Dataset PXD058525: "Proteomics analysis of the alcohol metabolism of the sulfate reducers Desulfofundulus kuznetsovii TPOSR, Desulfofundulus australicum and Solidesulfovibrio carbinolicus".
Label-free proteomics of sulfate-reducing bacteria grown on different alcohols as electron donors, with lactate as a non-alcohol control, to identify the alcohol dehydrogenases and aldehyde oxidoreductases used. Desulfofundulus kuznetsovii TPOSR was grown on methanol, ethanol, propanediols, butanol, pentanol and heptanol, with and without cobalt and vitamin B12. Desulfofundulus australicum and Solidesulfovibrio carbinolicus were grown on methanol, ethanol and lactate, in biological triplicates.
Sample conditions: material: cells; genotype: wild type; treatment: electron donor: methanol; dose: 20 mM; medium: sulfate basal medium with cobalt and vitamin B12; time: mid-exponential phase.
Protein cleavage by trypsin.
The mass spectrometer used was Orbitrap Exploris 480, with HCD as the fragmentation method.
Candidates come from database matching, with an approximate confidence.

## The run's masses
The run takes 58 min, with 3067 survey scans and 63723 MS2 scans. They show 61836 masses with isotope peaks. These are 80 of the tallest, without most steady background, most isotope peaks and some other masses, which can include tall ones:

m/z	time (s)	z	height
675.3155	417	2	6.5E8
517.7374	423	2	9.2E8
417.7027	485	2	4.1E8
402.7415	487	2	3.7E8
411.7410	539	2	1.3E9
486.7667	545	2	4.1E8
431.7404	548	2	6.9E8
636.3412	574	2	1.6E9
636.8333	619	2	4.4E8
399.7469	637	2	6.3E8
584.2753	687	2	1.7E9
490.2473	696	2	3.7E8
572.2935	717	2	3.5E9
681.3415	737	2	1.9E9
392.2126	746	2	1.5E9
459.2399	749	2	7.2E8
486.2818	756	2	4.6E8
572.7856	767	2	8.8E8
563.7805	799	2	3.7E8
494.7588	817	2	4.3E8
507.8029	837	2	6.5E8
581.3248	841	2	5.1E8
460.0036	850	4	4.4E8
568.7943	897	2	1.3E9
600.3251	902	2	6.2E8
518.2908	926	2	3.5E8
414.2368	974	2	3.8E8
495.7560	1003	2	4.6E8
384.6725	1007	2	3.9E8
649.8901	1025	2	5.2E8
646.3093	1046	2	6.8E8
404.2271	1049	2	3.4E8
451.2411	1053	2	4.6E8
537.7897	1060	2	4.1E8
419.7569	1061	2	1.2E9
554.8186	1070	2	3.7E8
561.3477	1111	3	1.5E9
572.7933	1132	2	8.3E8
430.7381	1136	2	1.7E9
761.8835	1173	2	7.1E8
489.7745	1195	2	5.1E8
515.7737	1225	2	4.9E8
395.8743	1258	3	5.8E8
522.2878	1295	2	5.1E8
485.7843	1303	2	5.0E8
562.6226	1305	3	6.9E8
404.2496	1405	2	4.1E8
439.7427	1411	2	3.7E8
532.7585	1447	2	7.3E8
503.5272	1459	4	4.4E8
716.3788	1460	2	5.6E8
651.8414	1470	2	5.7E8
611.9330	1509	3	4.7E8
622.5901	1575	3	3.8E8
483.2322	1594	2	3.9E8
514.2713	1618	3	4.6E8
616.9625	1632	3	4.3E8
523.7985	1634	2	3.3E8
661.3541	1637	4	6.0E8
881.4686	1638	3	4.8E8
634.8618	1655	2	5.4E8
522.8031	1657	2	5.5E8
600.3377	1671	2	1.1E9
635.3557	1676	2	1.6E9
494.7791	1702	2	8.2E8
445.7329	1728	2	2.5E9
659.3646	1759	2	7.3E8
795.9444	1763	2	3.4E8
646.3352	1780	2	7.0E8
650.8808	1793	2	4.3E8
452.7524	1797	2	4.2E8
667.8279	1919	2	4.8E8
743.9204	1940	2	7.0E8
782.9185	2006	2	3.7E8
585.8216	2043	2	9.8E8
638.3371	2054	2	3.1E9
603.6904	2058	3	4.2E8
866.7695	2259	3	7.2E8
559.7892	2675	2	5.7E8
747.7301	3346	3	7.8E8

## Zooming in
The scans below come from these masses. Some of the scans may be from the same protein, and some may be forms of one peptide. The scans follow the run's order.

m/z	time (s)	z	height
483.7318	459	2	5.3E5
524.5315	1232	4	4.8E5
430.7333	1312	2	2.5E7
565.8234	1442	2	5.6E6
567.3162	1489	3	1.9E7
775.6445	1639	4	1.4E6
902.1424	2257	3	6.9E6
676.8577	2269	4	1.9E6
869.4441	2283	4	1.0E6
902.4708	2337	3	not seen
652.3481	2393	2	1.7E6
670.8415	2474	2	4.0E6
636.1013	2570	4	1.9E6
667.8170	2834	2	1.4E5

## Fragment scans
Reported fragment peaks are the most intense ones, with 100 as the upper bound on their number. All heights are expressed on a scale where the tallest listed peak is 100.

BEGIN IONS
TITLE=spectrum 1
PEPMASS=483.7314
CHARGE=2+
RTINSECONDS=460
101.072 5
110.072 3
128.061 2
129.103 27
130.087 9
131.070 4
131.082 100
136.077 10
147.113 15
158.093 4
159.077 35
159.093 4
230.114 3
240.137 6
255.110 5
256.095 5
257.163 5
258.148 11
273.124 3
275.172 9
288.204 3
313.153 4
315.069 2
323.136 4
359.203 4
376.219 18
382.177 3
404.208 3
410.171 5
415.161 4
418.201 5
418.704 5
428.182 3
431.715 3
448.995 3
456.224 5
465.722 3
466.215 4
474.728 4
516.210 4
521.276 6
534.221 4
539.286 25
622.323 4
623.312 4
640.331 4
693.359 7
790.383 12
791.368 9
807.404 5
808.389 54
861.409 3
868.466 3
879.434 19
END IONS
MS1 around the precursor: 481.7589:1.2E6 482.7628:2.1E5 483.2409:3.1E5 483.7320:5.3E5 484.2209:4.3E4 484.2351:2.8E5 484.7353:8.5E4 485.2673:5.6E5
Annotated peaks:
  147.11 y1
  275.17 y2
  376.22 y3
  539.29 y4
  640.33 y5
  808.39 y7
  879.43 y8
  159.08 b2
  256.10 b3
  428.18 b5
  129.10 y1-H2O
  130.09 y1-NH3
  257.16 y2-H2O
  258.15 y2-NH3
  521.28 y4-H2O
  622.32 y5-H2O
  623.31 y5-NH3
  693.36 y6-H2O
  790.38 y7-H2O
  791.37 y7-NH3
  861.41 y8-H2O
  410.17 b5-H2O
  131.08 a2
  474.73 prec-H2O 2+
  230.11 internal TQ
  101.07 imm. Q
  136.08 imm. Y
Candidates:
#1 SAN(-17.03)ATYTQK - 0.75
#2 anything else - 0.25
From: Lipoprotein (C3Y92_02590, A0A4P6HIH3, Solidesulfovibrio carbinolicus), if the peptide is right

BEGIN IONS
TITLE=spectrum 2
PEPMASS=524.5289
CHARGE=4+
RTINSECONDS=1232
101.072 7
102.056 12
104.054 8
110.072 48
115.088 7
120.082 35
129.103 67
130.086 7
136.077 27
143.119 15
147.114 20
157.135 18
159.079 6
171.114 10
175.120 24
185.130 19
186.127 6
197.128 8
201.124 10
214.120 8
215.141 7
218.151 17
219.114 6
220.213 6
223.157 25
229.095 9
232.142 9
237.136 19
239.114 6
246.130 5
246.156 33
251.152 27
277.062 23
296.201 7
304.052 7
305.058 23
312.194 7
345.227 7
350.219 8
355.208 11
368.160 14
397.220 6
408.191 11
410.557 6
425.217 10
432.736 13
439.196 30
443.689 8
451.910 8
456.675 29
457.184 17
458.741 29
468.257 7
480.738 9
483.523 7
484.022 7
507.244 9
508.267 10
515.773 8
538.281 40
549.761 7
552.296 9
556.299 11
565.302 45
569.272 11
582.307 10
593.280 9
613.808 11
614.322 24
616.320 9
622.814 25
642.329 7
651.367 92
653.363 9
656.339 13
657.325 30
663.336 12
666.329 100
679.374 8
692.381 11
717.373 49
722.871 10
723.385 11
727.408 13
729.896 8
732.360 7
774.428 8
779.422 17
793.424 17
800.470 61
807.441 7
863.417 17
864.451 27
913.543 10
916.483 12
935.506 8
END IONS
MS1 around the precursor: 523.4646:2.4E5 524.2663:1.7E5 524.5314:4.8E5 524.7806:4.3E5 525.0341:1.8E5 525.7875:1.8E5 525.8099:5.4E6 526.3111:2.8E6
Annotated peaks:
  147.11 y1
  218.15 y2
  355.21 y3
  692.38 y6
  779.42 y7
  916.48 y8
  458.74 y8 2+
  508.27 y9 2+
  565.30 y11 2+
  622.81 y12 2+
  666.33 y13 2+
  722.87 y14 2+
  237.14 b2
  350.22 b3
  538.28 b5
  651.37 b6
  129.10 y1-H2O
  130.09 y1-NH3
  201.12 y2-NH3
  425.22 y4-NH3
  556.30 y11-H2O 2+
  613.81 y12-H2O 2+
  657.33 y13-H2O 2+
  864.45 y17-H2O 2+
  214.12 internal GGV
  104.05 imm. M
  110.07 imm. H
Candidates:
#1 VHLMGLISDGGVHSHISHAK - 0.99
From: 2,3-bisphosphoglycerate-independent phosphoglycerate mutase (gpmI, A0A4P6HKY4, Solidesulfovibrio carbinolicus)

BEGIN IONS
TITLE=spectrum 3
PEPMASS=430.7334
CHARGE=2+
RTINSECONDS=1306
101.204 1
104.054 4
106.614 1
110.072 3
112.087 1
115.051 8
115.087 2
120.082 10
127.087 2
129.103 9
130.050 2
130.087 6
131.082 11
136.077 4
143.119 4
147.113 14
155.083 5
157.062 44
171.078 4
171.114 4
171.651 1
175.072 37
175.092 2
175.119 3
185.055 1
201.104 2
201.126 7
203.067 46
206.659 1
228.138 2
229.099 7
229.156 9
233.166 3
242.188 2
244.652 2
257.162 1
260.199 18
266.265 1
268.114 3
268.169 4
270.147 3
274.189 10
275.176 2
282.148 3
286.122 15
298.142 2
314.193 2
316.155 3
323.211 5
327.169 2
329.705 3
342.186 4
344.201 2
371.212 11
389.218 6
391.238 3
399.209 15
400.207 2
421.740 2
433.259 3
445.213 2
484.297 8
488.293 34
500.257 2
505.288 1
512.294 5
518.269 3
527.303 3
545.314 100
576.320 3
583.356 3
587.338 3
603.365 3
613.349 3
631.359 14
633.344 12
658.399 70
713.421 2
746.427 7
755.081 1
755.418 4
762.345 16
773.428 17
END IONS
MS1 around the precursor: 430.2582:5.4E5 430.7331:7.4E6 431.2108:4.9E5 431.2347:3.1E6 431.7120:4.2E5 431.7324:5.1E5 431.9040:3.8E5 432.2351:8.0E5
Annotated peaks:
  147.11 y1
  260.20 y2
  391.24 y3
  488.29 y4
  244.65 y4 2+
  545.31 y5
  658.40 y6
  329.71 y6 2+
  773.43 y7
  203.07 b2
  316.16 b3
  129.10 y1-H2O
  130.09 y1-NH3
  242.19 y2-H2O
  755.42 y7-H2O
  185.06 b2-H2O
  298.14 b3-H2O
  175.07 a2
  127.09 internal GP-CO
  143.12 internal LG-CO
  155.08 internal GP
  171.11 internal LG
  268.17 internal LGP
  286.12 internal GPM
  342.19 internal PML
  399.21 internal LGPM
  104.05 imm. M
Candidates:
#1 SDLGPMLK - 0.99
From: Lipoprotein (C3Y92_02590, A0A4P6HIH3, Solidesulfovibrio carbinolicus)

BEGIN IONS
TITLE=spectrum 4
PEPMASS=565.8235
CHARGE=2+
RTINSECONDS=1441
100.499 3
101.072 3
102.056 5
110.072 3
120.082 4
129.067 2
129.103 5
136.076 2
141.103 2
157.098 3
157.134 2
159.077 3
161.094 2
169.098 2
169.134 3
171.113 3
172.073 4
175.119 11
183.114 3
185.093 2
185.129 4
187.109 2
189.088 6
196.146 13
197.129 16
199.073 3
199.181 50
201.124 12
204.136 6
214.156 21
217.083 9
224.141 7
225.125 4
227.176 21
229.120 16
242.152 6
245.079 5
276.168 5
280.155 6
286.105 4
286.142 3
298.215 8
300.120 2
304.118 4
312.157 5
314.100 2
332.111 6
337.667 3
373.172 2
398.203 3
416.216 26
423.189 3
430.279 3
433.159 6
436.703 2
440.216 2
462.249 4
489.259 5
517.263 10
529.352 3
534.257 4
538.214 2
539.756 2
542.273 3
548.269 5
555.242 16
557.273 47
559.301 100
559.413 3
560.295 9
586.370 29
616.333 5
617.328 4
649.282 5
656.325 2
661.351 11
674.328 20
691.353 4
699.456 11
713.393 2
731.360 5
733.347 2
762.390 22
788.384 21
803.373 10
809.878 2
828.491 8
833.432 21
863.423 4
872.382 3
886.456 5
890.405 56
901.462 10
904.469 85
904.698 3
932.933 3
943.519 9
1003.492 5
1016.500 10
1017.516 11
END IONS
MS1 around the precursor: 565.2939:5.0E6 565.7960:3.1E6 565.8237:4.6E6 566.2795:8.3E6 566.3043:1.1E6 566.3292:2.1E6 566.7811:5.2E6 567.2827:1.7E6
Annotated peaks:
  175.12 y1
  489.26 y4
  560.30 y5
  661.35 y6
  762.39 y7
  833.43 y8
  904.47 y9
  227.18 b2
  298.22 b3
  886.46 y9-H2O
  199.18 a2
Candidates:
#1 IIAATTAAGWR - 0.99
From: 2,3-bisphosphoglycerate-independent phosphoglycerate mutase (gpmI, A0A4P6HKY4, Solidesulfovibrio carbinolicus)
Probably mixed in: IDIGDVTPDGK (2+), giving y2 204.14, b2 229.12, y4 416.22, y5 517.26, y6 616.33, y7 731.36, y8 788.38, y9 901.46, y10 1016.50

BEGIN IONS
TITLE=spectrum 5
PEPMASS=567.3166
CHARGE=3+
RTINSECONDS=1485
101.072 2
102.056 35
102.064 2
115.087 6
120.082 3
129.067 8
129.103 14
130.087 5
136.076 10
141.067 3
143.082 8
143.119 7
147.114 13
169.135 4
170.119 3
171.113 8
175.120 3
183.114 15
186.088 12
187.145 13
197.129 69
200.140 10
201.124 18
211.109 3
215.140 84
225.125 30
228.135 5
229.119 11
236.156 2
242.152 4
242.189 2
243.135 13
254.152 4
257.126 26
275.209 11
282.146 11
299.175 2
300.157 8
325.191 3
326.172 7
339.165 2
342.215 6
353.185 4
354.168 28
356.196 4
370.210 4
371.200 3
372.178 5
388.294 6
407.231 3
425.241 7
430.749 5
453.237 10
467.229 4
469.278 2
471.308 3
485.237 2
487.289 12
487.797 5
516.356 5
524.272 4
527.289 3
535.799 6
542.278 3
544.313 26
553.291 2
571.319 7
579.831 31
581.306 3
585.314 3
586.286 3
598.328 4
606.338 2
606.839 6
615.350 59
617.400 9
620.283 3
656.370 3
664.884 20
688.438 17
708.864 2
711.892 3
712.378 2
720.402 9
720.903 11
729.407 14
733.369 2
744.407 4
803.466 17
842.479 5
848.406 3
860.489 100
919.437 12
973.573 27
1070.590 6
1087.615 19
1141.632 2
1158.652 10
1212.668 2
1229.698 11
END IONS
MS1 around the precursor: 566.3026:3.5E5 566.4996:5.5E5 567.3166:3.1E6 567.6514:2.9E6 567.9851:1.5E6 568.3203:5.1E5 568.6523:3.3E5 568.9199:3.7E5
Annotated peaks:
  147.11 y1
  275.21 y2
  388.29 y3
  516.36 y4
  617.40 y5
  688.44 y6
  803.47 y7
  860.49 y8
  430.75 y8 2+
  973.57 y9
  487.29 y9 2+
  1087.62 y10
  544.31 y10 2+
  1158.65 y11
  579.83 y11 2+
  1229.70 y12
  615.35 y12 2+
  664.88 y13 2+
  729.41 y14 2+
  243.14 b2
  372.18 b3
  129.10 y1-H2O
  130.09 y1-NH3
  842.48 y8-H2O
  1070.59 y10-NH3
  535.80 y10-NH3 2+
  1141.63 y11-NH3
  571.32 y11-NH3 2+
  1212.67 y12-NH3
  606.84 y12-NH3 2+
  656.37 y13-NH3 2+
  720.40 y14-H2O 2+
  225.13 b2-H2O
  354.17 b3-H2O
  453.24 b4-H2O
  524.27 b5-H2O
  102.06 a1
  215.14 a2
  115.09 internal AA-CO
  143.08 internal AA
  143.12 internal VA-CO
  171.11 internal VA
  186.09 internal AN
  200.14 internal NL-CO
  201.12 internal EV-CO
  211.11 internal EV-H2O
  228.14 internal NL
  229.12 internal EV
  242.15 internal QL
  242.19 internal LK
  257.13 internal AAN
  282.15 internal EVA-H2O
  299.18 internal ANL
  300.16 internal EVA
  356.20 internal VAAN
  370.21 internal AANL
  101.07 imm. Q
  720.90 y14-H2O 2+ 13C
Candidates:
#1 EIEVAANLGDATQLKK - 0.99
From: Lipoprotein (C3Y92_02590, A0A4P6HIH3, Solidesulfovibrio carbinolicus)

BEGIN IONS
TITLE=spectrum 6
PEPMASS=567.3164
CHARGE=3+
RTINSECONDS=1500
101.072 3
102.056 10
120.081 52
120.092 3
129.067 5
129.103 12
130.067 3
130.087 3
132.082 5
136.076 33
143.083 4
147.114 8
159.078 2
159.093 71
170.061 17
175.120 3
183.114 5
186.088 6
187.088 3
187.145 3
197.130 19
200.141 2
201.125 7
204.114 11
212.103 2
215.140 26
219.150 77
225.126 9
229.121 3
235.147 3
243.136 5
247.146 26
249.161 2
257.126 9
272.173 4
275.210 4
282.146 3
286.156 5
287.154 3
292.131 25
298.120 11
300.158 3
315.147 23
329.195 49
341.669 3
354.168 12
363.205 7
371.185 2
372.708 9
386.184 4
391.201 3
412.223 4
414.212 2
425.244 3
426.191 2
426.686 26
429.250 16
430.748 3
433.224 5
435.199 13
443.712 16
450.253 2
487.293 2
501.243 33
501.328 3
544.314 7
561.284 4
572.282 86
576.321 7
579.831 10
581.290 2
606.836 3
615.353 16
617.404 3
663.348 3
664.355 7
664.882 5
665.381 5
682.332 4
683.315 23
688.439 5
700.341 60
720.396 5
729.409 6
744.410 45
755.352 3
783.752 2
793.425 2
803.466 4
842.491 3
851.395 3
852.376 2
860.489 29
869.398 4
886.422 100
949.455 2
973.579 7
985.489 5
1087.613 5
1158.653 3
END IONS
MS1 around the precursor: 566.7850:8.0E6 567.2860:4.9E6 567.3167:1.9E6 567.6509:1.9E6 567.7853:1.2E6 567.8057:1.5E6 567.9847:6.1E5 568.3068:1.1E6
Same precursor as scan 5 and at about the same time. Recurring here: that scan's y9 2+, y10, y10 2+, y11, y11 2+, y12 2+, y13 2+ and y14 2+.
Annotated peaks:
  147.11 y1
  275.21 y2
  617.40 y5
  688.44 y6
  803.47 y7
  860.49 y8
  430.75 y8 2+
  973.58 y9
  487.29 y9 2+
  1087.61 y10
  544.31 y10 2+
  1158.65 y11
  579.83 y11 2+
  615.35 y12 2+
  664.88 y13 2+
  729.41 y14 2+
  243.14 b2
  129.10 y1-H2O
  130.09 y1-NH3
  842.49 y8-H2O
  606.84 y12-NH3 2+
  720.40 y14-H2O 2+
  225.13 b2-H2O
  354.17 b3-H2O
  102.06 a1
  215.14 a2
  101.07 imm. Q
  665.38 y13 2+ 13C
Candidates:
#1 EIEVAANLGDATQLKK - 0.99
From: Lipoprotein (C3Y92_02590, A0A4P6HIH3, Solidesulfovibrio carbinolicus)
Probably mixed in: FVWQAGDGPR (2+), giving y1 175.12, b2 247.15, y2 272.17, y3 329.20, b3 433.22, y5 501.24, b4 561.28, y6 572.28, y7 700.34, y8 886.42, y9 985.49

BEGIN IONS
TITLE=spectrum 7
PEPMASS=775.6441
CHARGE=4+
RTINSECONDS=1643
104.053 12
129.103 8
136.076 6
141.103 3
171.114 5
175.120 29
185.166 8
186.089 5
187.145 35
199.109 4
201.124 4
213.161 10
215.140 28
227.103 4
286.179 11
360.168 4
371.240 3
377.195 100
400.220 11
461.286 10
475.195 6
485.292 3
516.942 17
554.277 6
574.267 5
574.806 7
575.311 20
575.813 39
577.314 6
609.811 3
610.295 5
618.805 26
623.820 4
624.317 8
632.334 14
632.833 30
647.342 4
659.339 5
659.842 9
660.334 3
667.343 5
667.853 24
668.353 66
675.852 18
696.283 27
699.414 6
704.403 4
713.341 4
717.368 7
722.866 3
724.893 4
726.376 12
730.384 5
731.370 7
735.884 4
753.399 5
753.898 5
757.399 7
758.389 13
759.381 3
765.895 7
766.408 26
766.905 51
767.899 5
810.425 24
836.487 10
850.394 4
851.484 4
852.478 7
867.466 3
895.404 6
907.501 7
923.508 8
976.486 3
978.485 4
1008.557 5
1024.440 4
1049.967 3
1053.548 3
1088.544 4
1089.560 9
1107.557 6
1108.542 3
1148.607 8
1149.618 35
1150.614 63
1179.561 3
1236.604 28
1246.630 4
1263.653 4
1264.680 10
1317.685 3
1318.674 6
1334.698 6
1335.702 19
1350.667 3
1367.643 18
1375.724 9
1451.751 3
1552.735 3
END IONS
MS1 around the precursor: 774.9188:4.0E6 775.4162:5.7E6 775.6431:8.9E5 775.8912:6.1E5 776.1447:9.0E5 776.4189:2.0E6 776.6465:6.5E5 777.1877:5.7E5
Annotated peaks:
  175.12 y1
  371.24 y3
  485.29 y4
  699.41 y6
  836.49 y7
  907.50 y8
  1008.56 y9
  647.34 y12 2+
  675.85 y13 2+
  1451.75 y14
  726.38 y14 2+
  516.94 y15 3+
  810.43 y16 2+
  213.16 b2
  978.49 b10
  1107.56 b11
  554.28 b11 2+
  1236.60 b12
  618.81 b12 2+
  1367.64 b13
  667.34 y13-NH3 2+
  717.37 y14-H2O 2+
  765.90 y15-H2O 2+
  1088.54 y21-NH3 2+
  1089.56 b11-H2O
  610.30 b12-NH3 2+
  185.17 a2
  104.05 imm. M
Candidates:
#1 VLVTADHGNAEEMIAPTGGPMTAHTLNPVR - 0.99
From: 2,3-bisphosphoglycerate-independent phosphoglycerate mutase (gpmI, A0A4P6HKY4, Solidesulfovibrio carbinolicus)

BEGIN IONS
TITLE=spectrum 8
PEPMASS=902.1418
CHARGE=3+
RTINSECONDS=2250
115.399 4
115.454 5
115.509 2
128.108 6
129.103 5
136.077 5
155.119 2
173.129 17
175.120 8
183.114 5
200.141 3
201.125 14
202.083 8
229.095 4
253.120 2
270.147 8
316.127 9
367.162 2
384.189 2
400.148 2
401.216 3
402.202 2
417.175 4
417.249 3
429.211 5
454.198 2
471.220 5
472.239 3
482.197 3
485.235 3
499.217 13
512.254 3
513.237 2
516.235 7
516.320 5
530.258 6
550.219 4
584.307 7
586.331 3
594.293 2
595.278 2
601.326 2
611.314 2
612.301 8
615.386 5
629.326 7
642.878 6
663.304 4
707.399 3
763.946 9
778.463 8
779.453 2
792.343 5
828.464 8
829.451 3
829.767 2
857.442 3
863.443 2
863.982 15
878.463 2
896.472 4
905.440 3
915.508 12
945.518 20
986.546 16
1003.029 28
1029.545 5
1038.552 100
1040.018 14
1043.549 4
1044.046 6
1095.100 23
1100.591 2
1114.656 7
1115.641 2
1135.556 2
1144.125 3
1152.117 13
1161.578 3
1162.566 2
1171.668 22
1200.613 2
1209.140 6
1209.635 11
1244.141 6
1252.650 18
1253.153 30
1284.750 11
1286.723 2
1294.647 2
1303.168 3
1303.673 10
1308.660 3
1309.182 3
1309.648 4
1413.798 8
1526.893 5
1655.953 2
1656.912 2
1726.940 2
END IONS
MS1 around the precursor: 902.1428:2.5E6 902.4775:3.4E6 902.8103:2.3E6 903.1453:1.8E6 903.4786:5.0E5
Annotated peaks:
  175.12 y1
  417.25 y3
  516.32 y4
  615.39 y5
  778.46 y6
  915.51 y7
  986.55 y8
  1114.66 y9
  1171.67 y10
  586.33 y10 2+
  1284.75 y11
  642.88 y11 2+
  1413.80 y12
  707.40 y12 2+
  1526.89 y13
  763.95 y13 2+
  828.46 y14 2+
  1726.94 y15
  863.98 y15 2+
  945.52 y16 2+
  1003.03 y17 2+
  1038.55 y18 2+
  1095.10 y19 2+
  1152.12 y20 2+
  1209.14 y21 2+
  1252.65 y22 2+
  1303.17 y23 2+
  201.13 b2
  402.20 b4
  516.24 b5
  629.33 b6
  1029.55 y18-H2O 2+
  1200.61 y21-NH3 2+
  1244.14 y22-NH3 2+
  1294.65 y23-NH3 2+
  183.11 b2-H2O
  270.15 b3-H2O
  384.19 b4-H2O
  499.22 b5-NH3
  611.31 b6-H2O
  612.30 b6-NH3
  173.13 a2
  896.47 prec-NH3 3+
  200.14 internal KA
  202.08 internal SN
  229.10 internal NN
  316.13 internal SNN
  417.18 internal TSNN
  429.21 internal SNNI
  136.08 imm. Y
  1209.64 y21 2+ 13C
  1253.15 y22 2+ 13C
Candidates:
#1 VTSNNIADYAELELGKAHYVVLER - 0.99
From: Lipoprotein (C3Y92_02590, A0A4P6HIH3, Solidesulfovibrio carbinolicus)

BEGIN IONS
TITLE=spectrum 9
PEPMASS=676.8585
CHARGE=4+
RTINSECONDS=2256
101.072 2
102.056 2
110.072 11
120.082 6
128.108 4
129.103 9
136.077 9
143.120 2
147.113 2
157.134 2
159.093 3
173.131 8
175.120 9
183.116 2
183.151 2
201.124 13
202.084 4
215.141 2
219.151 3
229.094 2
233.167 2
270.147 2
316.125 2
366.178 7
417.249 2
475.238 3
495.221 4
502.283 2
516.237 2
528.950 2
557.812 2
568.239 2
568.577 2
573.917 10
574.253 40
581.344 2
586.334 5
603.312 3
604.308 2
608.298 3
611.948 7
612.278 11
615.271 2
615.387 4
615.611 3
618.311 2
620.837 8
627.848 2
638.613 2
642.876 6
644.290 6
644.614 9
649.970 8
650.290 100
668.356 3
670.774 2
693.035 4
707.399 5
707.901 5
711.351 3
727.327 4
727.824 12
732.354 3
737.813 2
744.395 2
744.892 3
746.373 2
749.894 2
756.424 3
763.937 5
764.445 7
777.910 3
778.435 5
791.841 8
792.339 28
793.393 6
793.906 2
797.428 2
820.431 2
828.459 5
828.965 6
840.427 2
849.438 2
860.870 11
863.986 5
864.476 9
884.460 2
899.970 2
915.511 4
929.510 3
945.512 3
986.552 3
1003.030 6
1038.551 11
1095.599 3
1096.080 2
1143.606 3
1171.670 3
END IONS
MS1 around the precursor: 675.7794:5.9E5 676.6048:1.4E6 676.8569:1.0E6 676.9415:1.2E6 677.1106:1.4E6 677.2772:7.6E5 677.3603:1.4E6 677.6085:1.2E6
Same neutral mass as scan 8, in a different charge state and at about the same time. Shared peaks include scan 8's y11 2+, y12 2+, y13 2+, y14 2+, y15 2+, y16 2+, y17 2+ and y18 2+.
Annotated peaks:
  175.12 y1
  417.25 y3
  615.39 y5
  778.44 y6
  915.51 y7
  986.55 y8
  557.81 y9 2+
  1171.67 y10
  586.33 y10 2+
  642.88 y11 2+
  707.40 y12 2+
  763.94 y13 2+
  828.46 y14 2+
  863.99 y15 2+
  945.51 y16 2+
  1003.03 y17 2+
  1038.55 y18 2+
  201.12 b2
  516.24 b5
  1143.61 y20-NH3 2+
  183.12 b2-H2O
  270.15 b3-H2O
  173.13 a2
  316.13 internal SNN
  102.06 imm. E
  110.07 imm. H
  136.08 imm. Y
  707.90 y12 2+ 13C
  764.45 y13 2+ 13C
  828.97 y14 2+ 13C
Candidates:
#1 VTSNNIADYAELELGKAHYVVLER - 0.99
From: Lipoprotein (C3Y92_02590, A0A4P6HIH3, Solidesulfovibrio carbinolicus)

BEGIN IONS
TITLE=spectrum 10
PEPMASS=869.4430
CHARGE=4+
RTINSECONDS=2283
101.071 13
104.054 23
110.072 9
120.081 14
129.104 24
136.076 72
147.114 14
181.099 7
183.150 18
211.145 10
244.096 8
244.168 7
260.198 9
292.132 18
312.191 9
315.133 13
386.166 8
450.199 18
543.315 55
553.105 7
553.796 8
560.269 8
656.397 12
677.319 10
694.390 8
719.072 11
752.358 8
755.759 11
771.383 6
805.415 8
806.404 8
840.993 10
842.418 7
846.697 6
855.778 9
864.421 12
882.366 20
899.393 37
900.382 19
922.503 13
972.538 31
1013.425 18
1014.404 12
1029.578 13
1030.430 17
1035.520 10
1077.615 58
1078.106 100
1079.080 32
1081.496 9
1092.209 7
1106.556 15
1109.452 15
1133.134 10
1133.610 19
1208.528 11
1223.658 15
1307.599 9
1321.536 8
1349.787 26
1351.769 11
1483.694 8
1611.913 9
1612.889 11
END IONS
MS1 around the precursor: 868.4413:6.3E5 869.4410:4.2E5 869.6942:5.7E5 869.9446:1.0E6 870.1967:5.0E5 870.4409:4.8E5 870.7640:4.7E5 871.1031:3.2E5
Annotated peaks:
  147.11 y1
  260.20 y2
  543.32 y5
  656.40 y6
  1349.79 y13
  972.54 y18 2+
  1077.62 y20 2+
  899.39 b9
  1030.43 b10
  1321.54 b12
  129.10 y1-H2O
  1133.13 y21-NH3 2+
  882.37 b9-NH3
  101.07 a1
  312.19 internal PIT
  315.13 internal ANE
  386.17 internal ANEA
  677.32 internal PITYSD
  104.05 imm. M
  136.08 imm. Y
Candidates:
#1 QANEAADQAMYQPITYSDKPGPMLVVIPGEIK - 0.90
From: Lipoprotein (C3Y92_02590, A0A4P6HIH3, Solidesulfovibrio carbinolicus)

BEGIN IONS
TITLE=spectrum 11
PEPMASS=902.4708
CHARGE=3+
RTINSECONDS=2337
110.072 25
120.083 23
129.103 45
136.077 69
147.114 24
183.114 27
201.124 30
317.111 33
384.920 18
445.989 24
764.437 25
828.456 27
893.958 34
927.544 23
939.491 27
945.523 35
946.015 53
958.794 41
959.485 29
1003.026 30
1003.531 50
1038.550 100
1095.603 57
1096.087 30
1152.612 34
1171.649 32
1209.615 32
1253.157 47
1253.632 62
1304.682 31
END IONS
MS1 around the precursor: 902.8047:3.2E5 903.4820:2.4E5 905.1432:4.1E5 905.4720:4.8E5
Compared with scan 9, this peptide measures about 0.99 Da heavier. The peaks in common include scan 9's b2, y10, y14 2+, y16 2+, y17 2+ and y18 2+.
Annotated peaks:
  1171.65 y10
  828.46 y14 2+
  945.52 y16 2+
  1003.03 y17 2+
  1038.55 y18 2+
  1152.61 y20 2+
  1209.62 y21 2+
  1253.16 y22 2+
  201.12 b2
  183.11 b2-H2O
  317.11 internal SNN(+0.98)
  110.07 imm. H
  136.08 imm. Y
  1003.53 y17 2+ 13C
Candidates:
#1 VTSNN(+0.98)IADYAELELGKAHYVVLER - 0.55
#2 VTSN(+0.98)NIADYAELELGKAHYVVLER - 0.35
#3 anything else - 0.10
Too few site-determining ions to place the modification firmly.
From: Lipoprotein (C3Y92_02590, A0A4P6HIH3, Solidesulfovibrio carbinolicus)

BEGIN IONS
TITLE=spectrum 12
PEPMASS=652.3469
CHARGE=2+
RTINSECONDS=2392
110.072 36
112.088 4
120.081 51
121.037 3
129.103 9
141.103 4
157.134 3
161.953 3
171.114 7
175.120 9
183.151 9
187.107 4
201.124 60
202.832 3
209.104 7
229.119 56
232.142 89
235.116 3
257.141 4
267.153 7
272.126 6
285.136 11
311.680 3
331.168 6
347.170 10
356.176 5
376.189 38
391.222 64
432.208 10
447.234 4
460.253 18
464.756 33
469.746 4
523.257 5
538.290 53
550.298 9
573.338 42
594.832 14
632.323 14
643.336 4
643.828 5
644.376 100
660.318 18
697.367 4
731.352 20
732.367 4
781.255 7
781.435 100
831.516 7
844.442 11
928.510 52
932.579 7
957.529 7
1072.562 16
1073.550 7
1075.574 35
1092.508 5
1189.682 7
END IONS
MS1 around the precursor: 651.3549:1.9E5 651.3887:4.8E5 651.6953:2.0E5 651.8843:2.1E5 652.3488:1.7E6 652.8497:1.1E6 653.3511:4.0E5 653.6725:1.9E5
Annotated peaks:
  175.12 y1
  232.14 y2
  347.17 y3
  460.25 y4
  573.34 y5
  644.38 y6
  781.44 y7
  391.22 y7 2+
  928.51 y8
  464.76 y8 2+
  1075.57 y9
  538.29 y9 2+
  594.83 y10 2+
  229.12 b2
  376.19 b3
  523.26 b4
  660.32 b5
  731.35 b6
  844.44 b7
  957.53 b8
  201.12 a2
  632.32 a5
  643.34 prec-H2O 2+
  643.83 prec-NH3 2+
  209.10 internal HA
  257.14 internal FH-CO
  285.14 internal FH
  356.18 internal FHA
  432.21 internal FFH
  110.07 imm. H
  112.09 imm. R-NH3
  120.08 imm. F
Candidates:
#1 DIFFHALLDGR - 0.99
From: 2,3-bisphosphoglycerate-independent phosphoglycerate mutase (gpmI, A0A4P6HKY4, Solidesulfovibrio carbinolicus)

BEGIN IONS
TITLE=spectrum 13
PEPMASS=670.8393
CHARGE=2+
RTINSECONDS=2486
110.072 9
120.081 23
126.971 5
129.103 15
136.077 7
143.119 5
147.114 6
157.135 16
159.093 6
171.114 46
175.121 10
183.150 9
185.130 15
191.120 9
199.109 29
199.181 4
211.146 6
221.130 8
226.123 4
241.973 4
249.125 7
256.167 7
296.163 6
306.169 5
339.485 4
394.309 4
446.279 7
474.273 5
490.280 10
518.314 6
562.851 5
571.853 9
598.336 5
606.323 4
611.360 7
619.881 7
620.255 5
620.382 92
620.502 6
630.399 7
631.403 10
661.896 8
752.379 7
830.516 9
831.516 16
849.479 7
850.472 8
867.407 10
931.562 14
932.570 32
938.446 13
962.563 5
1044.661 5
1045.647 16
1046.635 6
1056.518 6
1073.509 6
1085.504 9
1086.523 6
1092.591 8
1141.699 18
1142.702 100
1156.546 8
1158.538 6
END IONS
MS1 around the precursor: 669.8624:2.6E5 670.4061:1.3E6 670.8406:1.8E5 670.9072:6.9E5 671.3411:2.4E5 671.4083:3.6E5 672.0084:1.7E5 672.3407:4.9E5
Annotated peaks:
  175.12 y1
  490.28 y4
  752.38 y6
  867.41 y7
  938.45 y8
  1085.50 y9
  1156.55 y10
  185.13 b2
  256.17 b3
  474.27 b5
  157.14 a2
  446.28 a5
  120.08 imm. F
Candidates:
#1 ALAFADFDAFPR - 0.99
From: 2,3-bisphosphoglycerate-independent phosphoglycerate mutase (gpmI, A0A4P6HKY4, Solidesulfovibrio carbinolicus)
Probably mixed in: TPPLTSILAGITR (2+), giving b2 199.11, b3 296.16, y6 630.40, y8 830.52, y9 931.56, y11 1141.70

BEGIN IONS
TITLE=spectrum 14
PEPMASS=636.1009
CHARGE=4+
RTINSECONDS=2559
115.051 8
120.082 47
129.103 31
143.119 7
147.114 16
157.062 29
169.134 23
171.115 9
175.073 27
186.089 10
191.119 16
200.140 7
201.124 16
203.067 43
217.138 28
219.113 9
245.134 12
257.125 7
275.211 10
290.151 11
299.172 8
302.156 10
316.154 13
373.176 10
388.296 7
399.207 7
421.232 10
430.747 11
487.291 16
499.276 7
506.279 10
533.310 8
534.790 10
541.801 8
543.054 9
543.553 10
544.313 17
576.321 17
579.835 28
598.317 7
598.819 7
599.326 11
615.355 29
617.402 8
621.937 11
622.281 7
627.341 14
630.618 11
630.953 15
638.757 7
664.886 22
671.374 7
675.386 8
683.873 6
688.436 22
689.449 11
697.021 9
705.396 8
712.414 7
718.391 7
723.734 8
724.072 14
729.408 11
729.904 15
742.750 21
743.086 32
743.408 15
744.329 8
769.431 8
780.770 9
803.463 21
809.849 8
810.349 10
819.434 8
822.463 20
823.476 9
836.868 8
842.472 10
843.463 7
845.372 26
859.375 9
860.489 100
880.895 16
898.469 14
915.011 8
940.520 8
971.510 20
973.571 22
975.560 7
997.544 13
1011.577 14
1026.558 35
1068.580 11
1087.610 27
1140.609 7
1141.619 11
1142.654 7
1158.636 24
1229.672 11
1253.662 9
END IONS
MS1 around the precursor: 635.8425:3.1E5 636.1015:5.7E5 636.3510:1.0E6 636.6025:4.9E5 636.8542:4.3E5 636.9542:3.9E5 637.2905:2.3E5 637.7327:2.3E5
Against scan 5, this peptide measures about 841.45 Da heavier. Recurring here: scan 5's y10, y10 2+, y11, y11 2+, y12, y12 2+, y13 2+ and y14 2+.
Annotated peaks:
  147.11 y1
  275.21 y2
  388.30 y3
  617.40 y5
  688.44 y6
  803.46 y7
  860.49 y8
  430.75 y8 2+
  973.57 y9
  487.29 y9 2+
  1087.61 y10
  544.31 y10 2+
  1158.64 y11
  579.84 y11 2+
  1229.67 y12
  615.36 y12 2+
  664.89 y13 2+
  729.41 y14 2+
  723.73 y20 3+
  742.75 y21 3+
  203.07 b2
  316.15 b3
  373.18 b4
  971.51 b9
  129.10 y1-H2O
  842.47 y8-H2O
  843.46 y8-NH3
  1141.62 y11-NH3
  598.32 b11-H2O 2+
  175.07 a2
  257.13 internal AAN
  299.17 internal ANL
  399.21 internal LGPM
  599.33 internal PMLKE
  712.41 internal PMLKEI
  598.82 b11-H2O 2+ 13C
  724.07 y20 3+ 13C
  729.90 y14 2+ 13C
  743.09 y21 3+ 13C
Candidates:
#1 SDLGPMLKEIEVAANLGDATQLKK - 0.99
From: Lipoprotein (C3Y92_02590, A0A4P6HIH3, Solidesulfovibrio carbinolicus)
Probably mixed in: LMGFFVGQIMK (2+), giving b2 245.13, b3 302.16, y5 576.32, y6 675.39, y7 822.46

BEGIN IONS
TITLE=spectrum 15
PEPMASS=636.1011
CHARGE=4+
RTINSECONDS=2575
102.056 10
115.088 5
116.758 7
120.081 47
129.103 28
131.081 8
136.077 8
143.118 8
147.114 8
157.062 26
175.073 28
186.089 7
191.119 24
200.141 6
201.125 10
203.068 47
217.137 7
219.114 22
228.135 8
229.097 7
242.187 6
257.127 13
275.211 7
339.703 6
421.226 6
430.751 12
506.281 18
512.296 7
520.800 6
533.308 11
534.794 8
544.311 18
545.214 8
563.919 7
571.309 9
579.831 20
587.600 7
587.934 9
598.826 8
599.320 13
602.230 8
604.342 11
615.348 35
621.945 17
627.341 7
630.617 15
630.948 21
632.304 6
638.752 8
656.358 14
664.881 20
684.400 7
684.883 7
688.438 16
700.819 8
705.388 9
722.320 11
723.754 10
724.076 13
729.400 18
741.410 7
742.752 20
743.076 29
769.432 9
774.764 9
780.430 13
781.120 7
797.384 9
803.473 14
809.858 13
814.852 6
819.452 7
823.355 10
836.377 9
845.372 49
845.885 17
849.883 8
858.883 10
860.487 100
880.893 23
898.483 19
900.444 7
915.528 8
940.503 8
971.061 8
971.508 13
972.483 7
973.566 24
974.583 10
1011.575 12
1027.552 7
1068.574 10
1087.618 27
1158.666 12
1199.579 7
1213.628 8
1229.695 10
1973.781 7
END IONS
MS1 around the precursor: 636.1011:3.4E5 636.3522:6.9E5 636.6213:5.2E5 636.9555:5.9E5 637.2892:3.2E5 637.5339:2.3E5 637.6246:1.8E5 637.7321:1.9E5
Same precursor as scan 14 and at about the same time. The peaks in common include that scan's y10, y10 2+, y11 2+, y12, y12 2+, y13 2+, y14 2+ and y21 3+.
Annotated peaks:
  147.11 y1
  275.21 y2
  688.44 y6
  803.47 y7
  860.49 y8
  430.75 y8 2+
  973.57 y9
  1087.62 y10
  544.31 y10 2+
  1158.67 y11
  579.83 y11 2+
  1229.70 y12
  615.35 y12 2+
  664.88 y13 2+
  729.40 y14 2+
  971.06 y18 2+
  723.75 y20 3+
  742.75 y21 3+
  780.43 y22 3+
  203.07 b2
  971.51 b9
  1213.63 b11
  129.10 y1-H2O
  571.31 y11-NH3 2+
  656.36 y13-NH3 2+
  1027.55 y19-H2O 2+
  175.07 a2
  257.13 internal AAN
  102.06 imm. E
Candidates:
#1 SDLGPMLKEIEVAANLGDATQLKK - 0.99
From: Lipoprotein (C3Y92_02590, A0A4P6HIH3, Solidesulfovibrio carbinolicus)

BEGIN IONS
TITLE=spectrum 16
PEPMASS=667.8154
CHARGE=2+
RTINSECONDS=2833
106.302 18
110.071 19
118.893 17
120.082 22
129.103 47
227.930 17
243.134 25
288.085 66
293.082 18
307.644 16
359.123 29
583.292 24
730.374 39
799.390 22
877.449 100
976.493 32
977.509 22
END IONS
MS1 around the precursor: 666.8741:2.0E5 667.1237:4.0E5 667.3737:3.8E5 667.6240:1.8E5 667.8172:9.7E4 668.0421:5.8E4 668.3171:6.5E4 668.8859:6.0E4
Annotated peaks:
  583.29 y4
  730.37 y5
  877.45 y6
  976.49 y7
  288.09 b3
  359.12 b4
  120.08 imm. F
Candidates:
#1 DGDAVFFFNFR - 0.99
From: 2,3-bisphosphoglycerate-independent phosphoglycerate mutase (gpmI, A0A4P6HKY4, Solidesulfovibrio carbinolicus)

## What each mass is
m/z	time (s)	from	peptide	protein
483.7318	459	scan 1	SAN(-17.03)ATYTQK (uncertain)	Lipoprotein (A0A4P6HIH3), if the peptide is right
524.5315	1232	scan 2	VHLMGLISDGGVHSHISHAK	gpmI
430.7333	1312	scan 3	SDLGPMLK	Lipoprotein (A0A4P6HIH3)
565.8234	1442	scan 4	IIAATTAAGWR	gpmI
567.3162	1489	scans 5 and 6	EIEVAANLGDATQLKK	Lipoprotein (A0A4P6HIH3)
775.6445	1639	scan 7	VLVTADHGNAEEMIAPTGGPMTAHTLNPVR	gpmI
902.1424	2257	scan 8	VTSNNIADYAELELGKAHYVVLER	Lipoprotein (A0A4P6HIH3)
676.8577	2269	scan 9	VTSNNIADYAELELGKAHYVVLER	Lipoprotein (A0A4P6HIH3)
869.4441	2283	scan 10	QANEAADQAMYQPITYSDKPGPMLVVIPGEIK	Lipoprotein (A0A4P6HIH3)
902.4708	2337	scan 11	VTSNN(+0.98)IADYAELELGKAHYVVLER (site uncertain)	Lipoprotein (A0A4P6HIH3)
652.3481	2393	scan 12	DIFFHALLDGR	gpmI
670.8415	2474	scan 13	ALAFADFDAFPR	gpmI
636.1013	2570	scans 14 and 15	SDLGPMLKEIEVAANLGDATQLKK	Lipoprotein (A0A4P6HIH3)
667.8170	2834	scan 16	DGDAVFFFNFR	gpmI

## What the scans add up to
- Scans 2, 4, 7, 12, 13 and 16: 6 peptides of 2,3-bisphosphoglycerate-independent phosphoglycerate mutase (gpmI, A0A4P6HKY4, Solidesulfovibrio carbinolicus). These scans cover residues 111-130, 143-153, 247-257, 267-278 and 423-463 of its 511 residues.
- Scans 3, 5, 6, 8, 9, 10, 11, 14 and 15: 5 peptides of Lipoprotein (C3Y92_02590, A0A4P6HIH3, Solidesulfovibrio carbinolicus). These scans cover residues 29-60 and 70-117 of its 251 residues. Scan 1 may belong here too.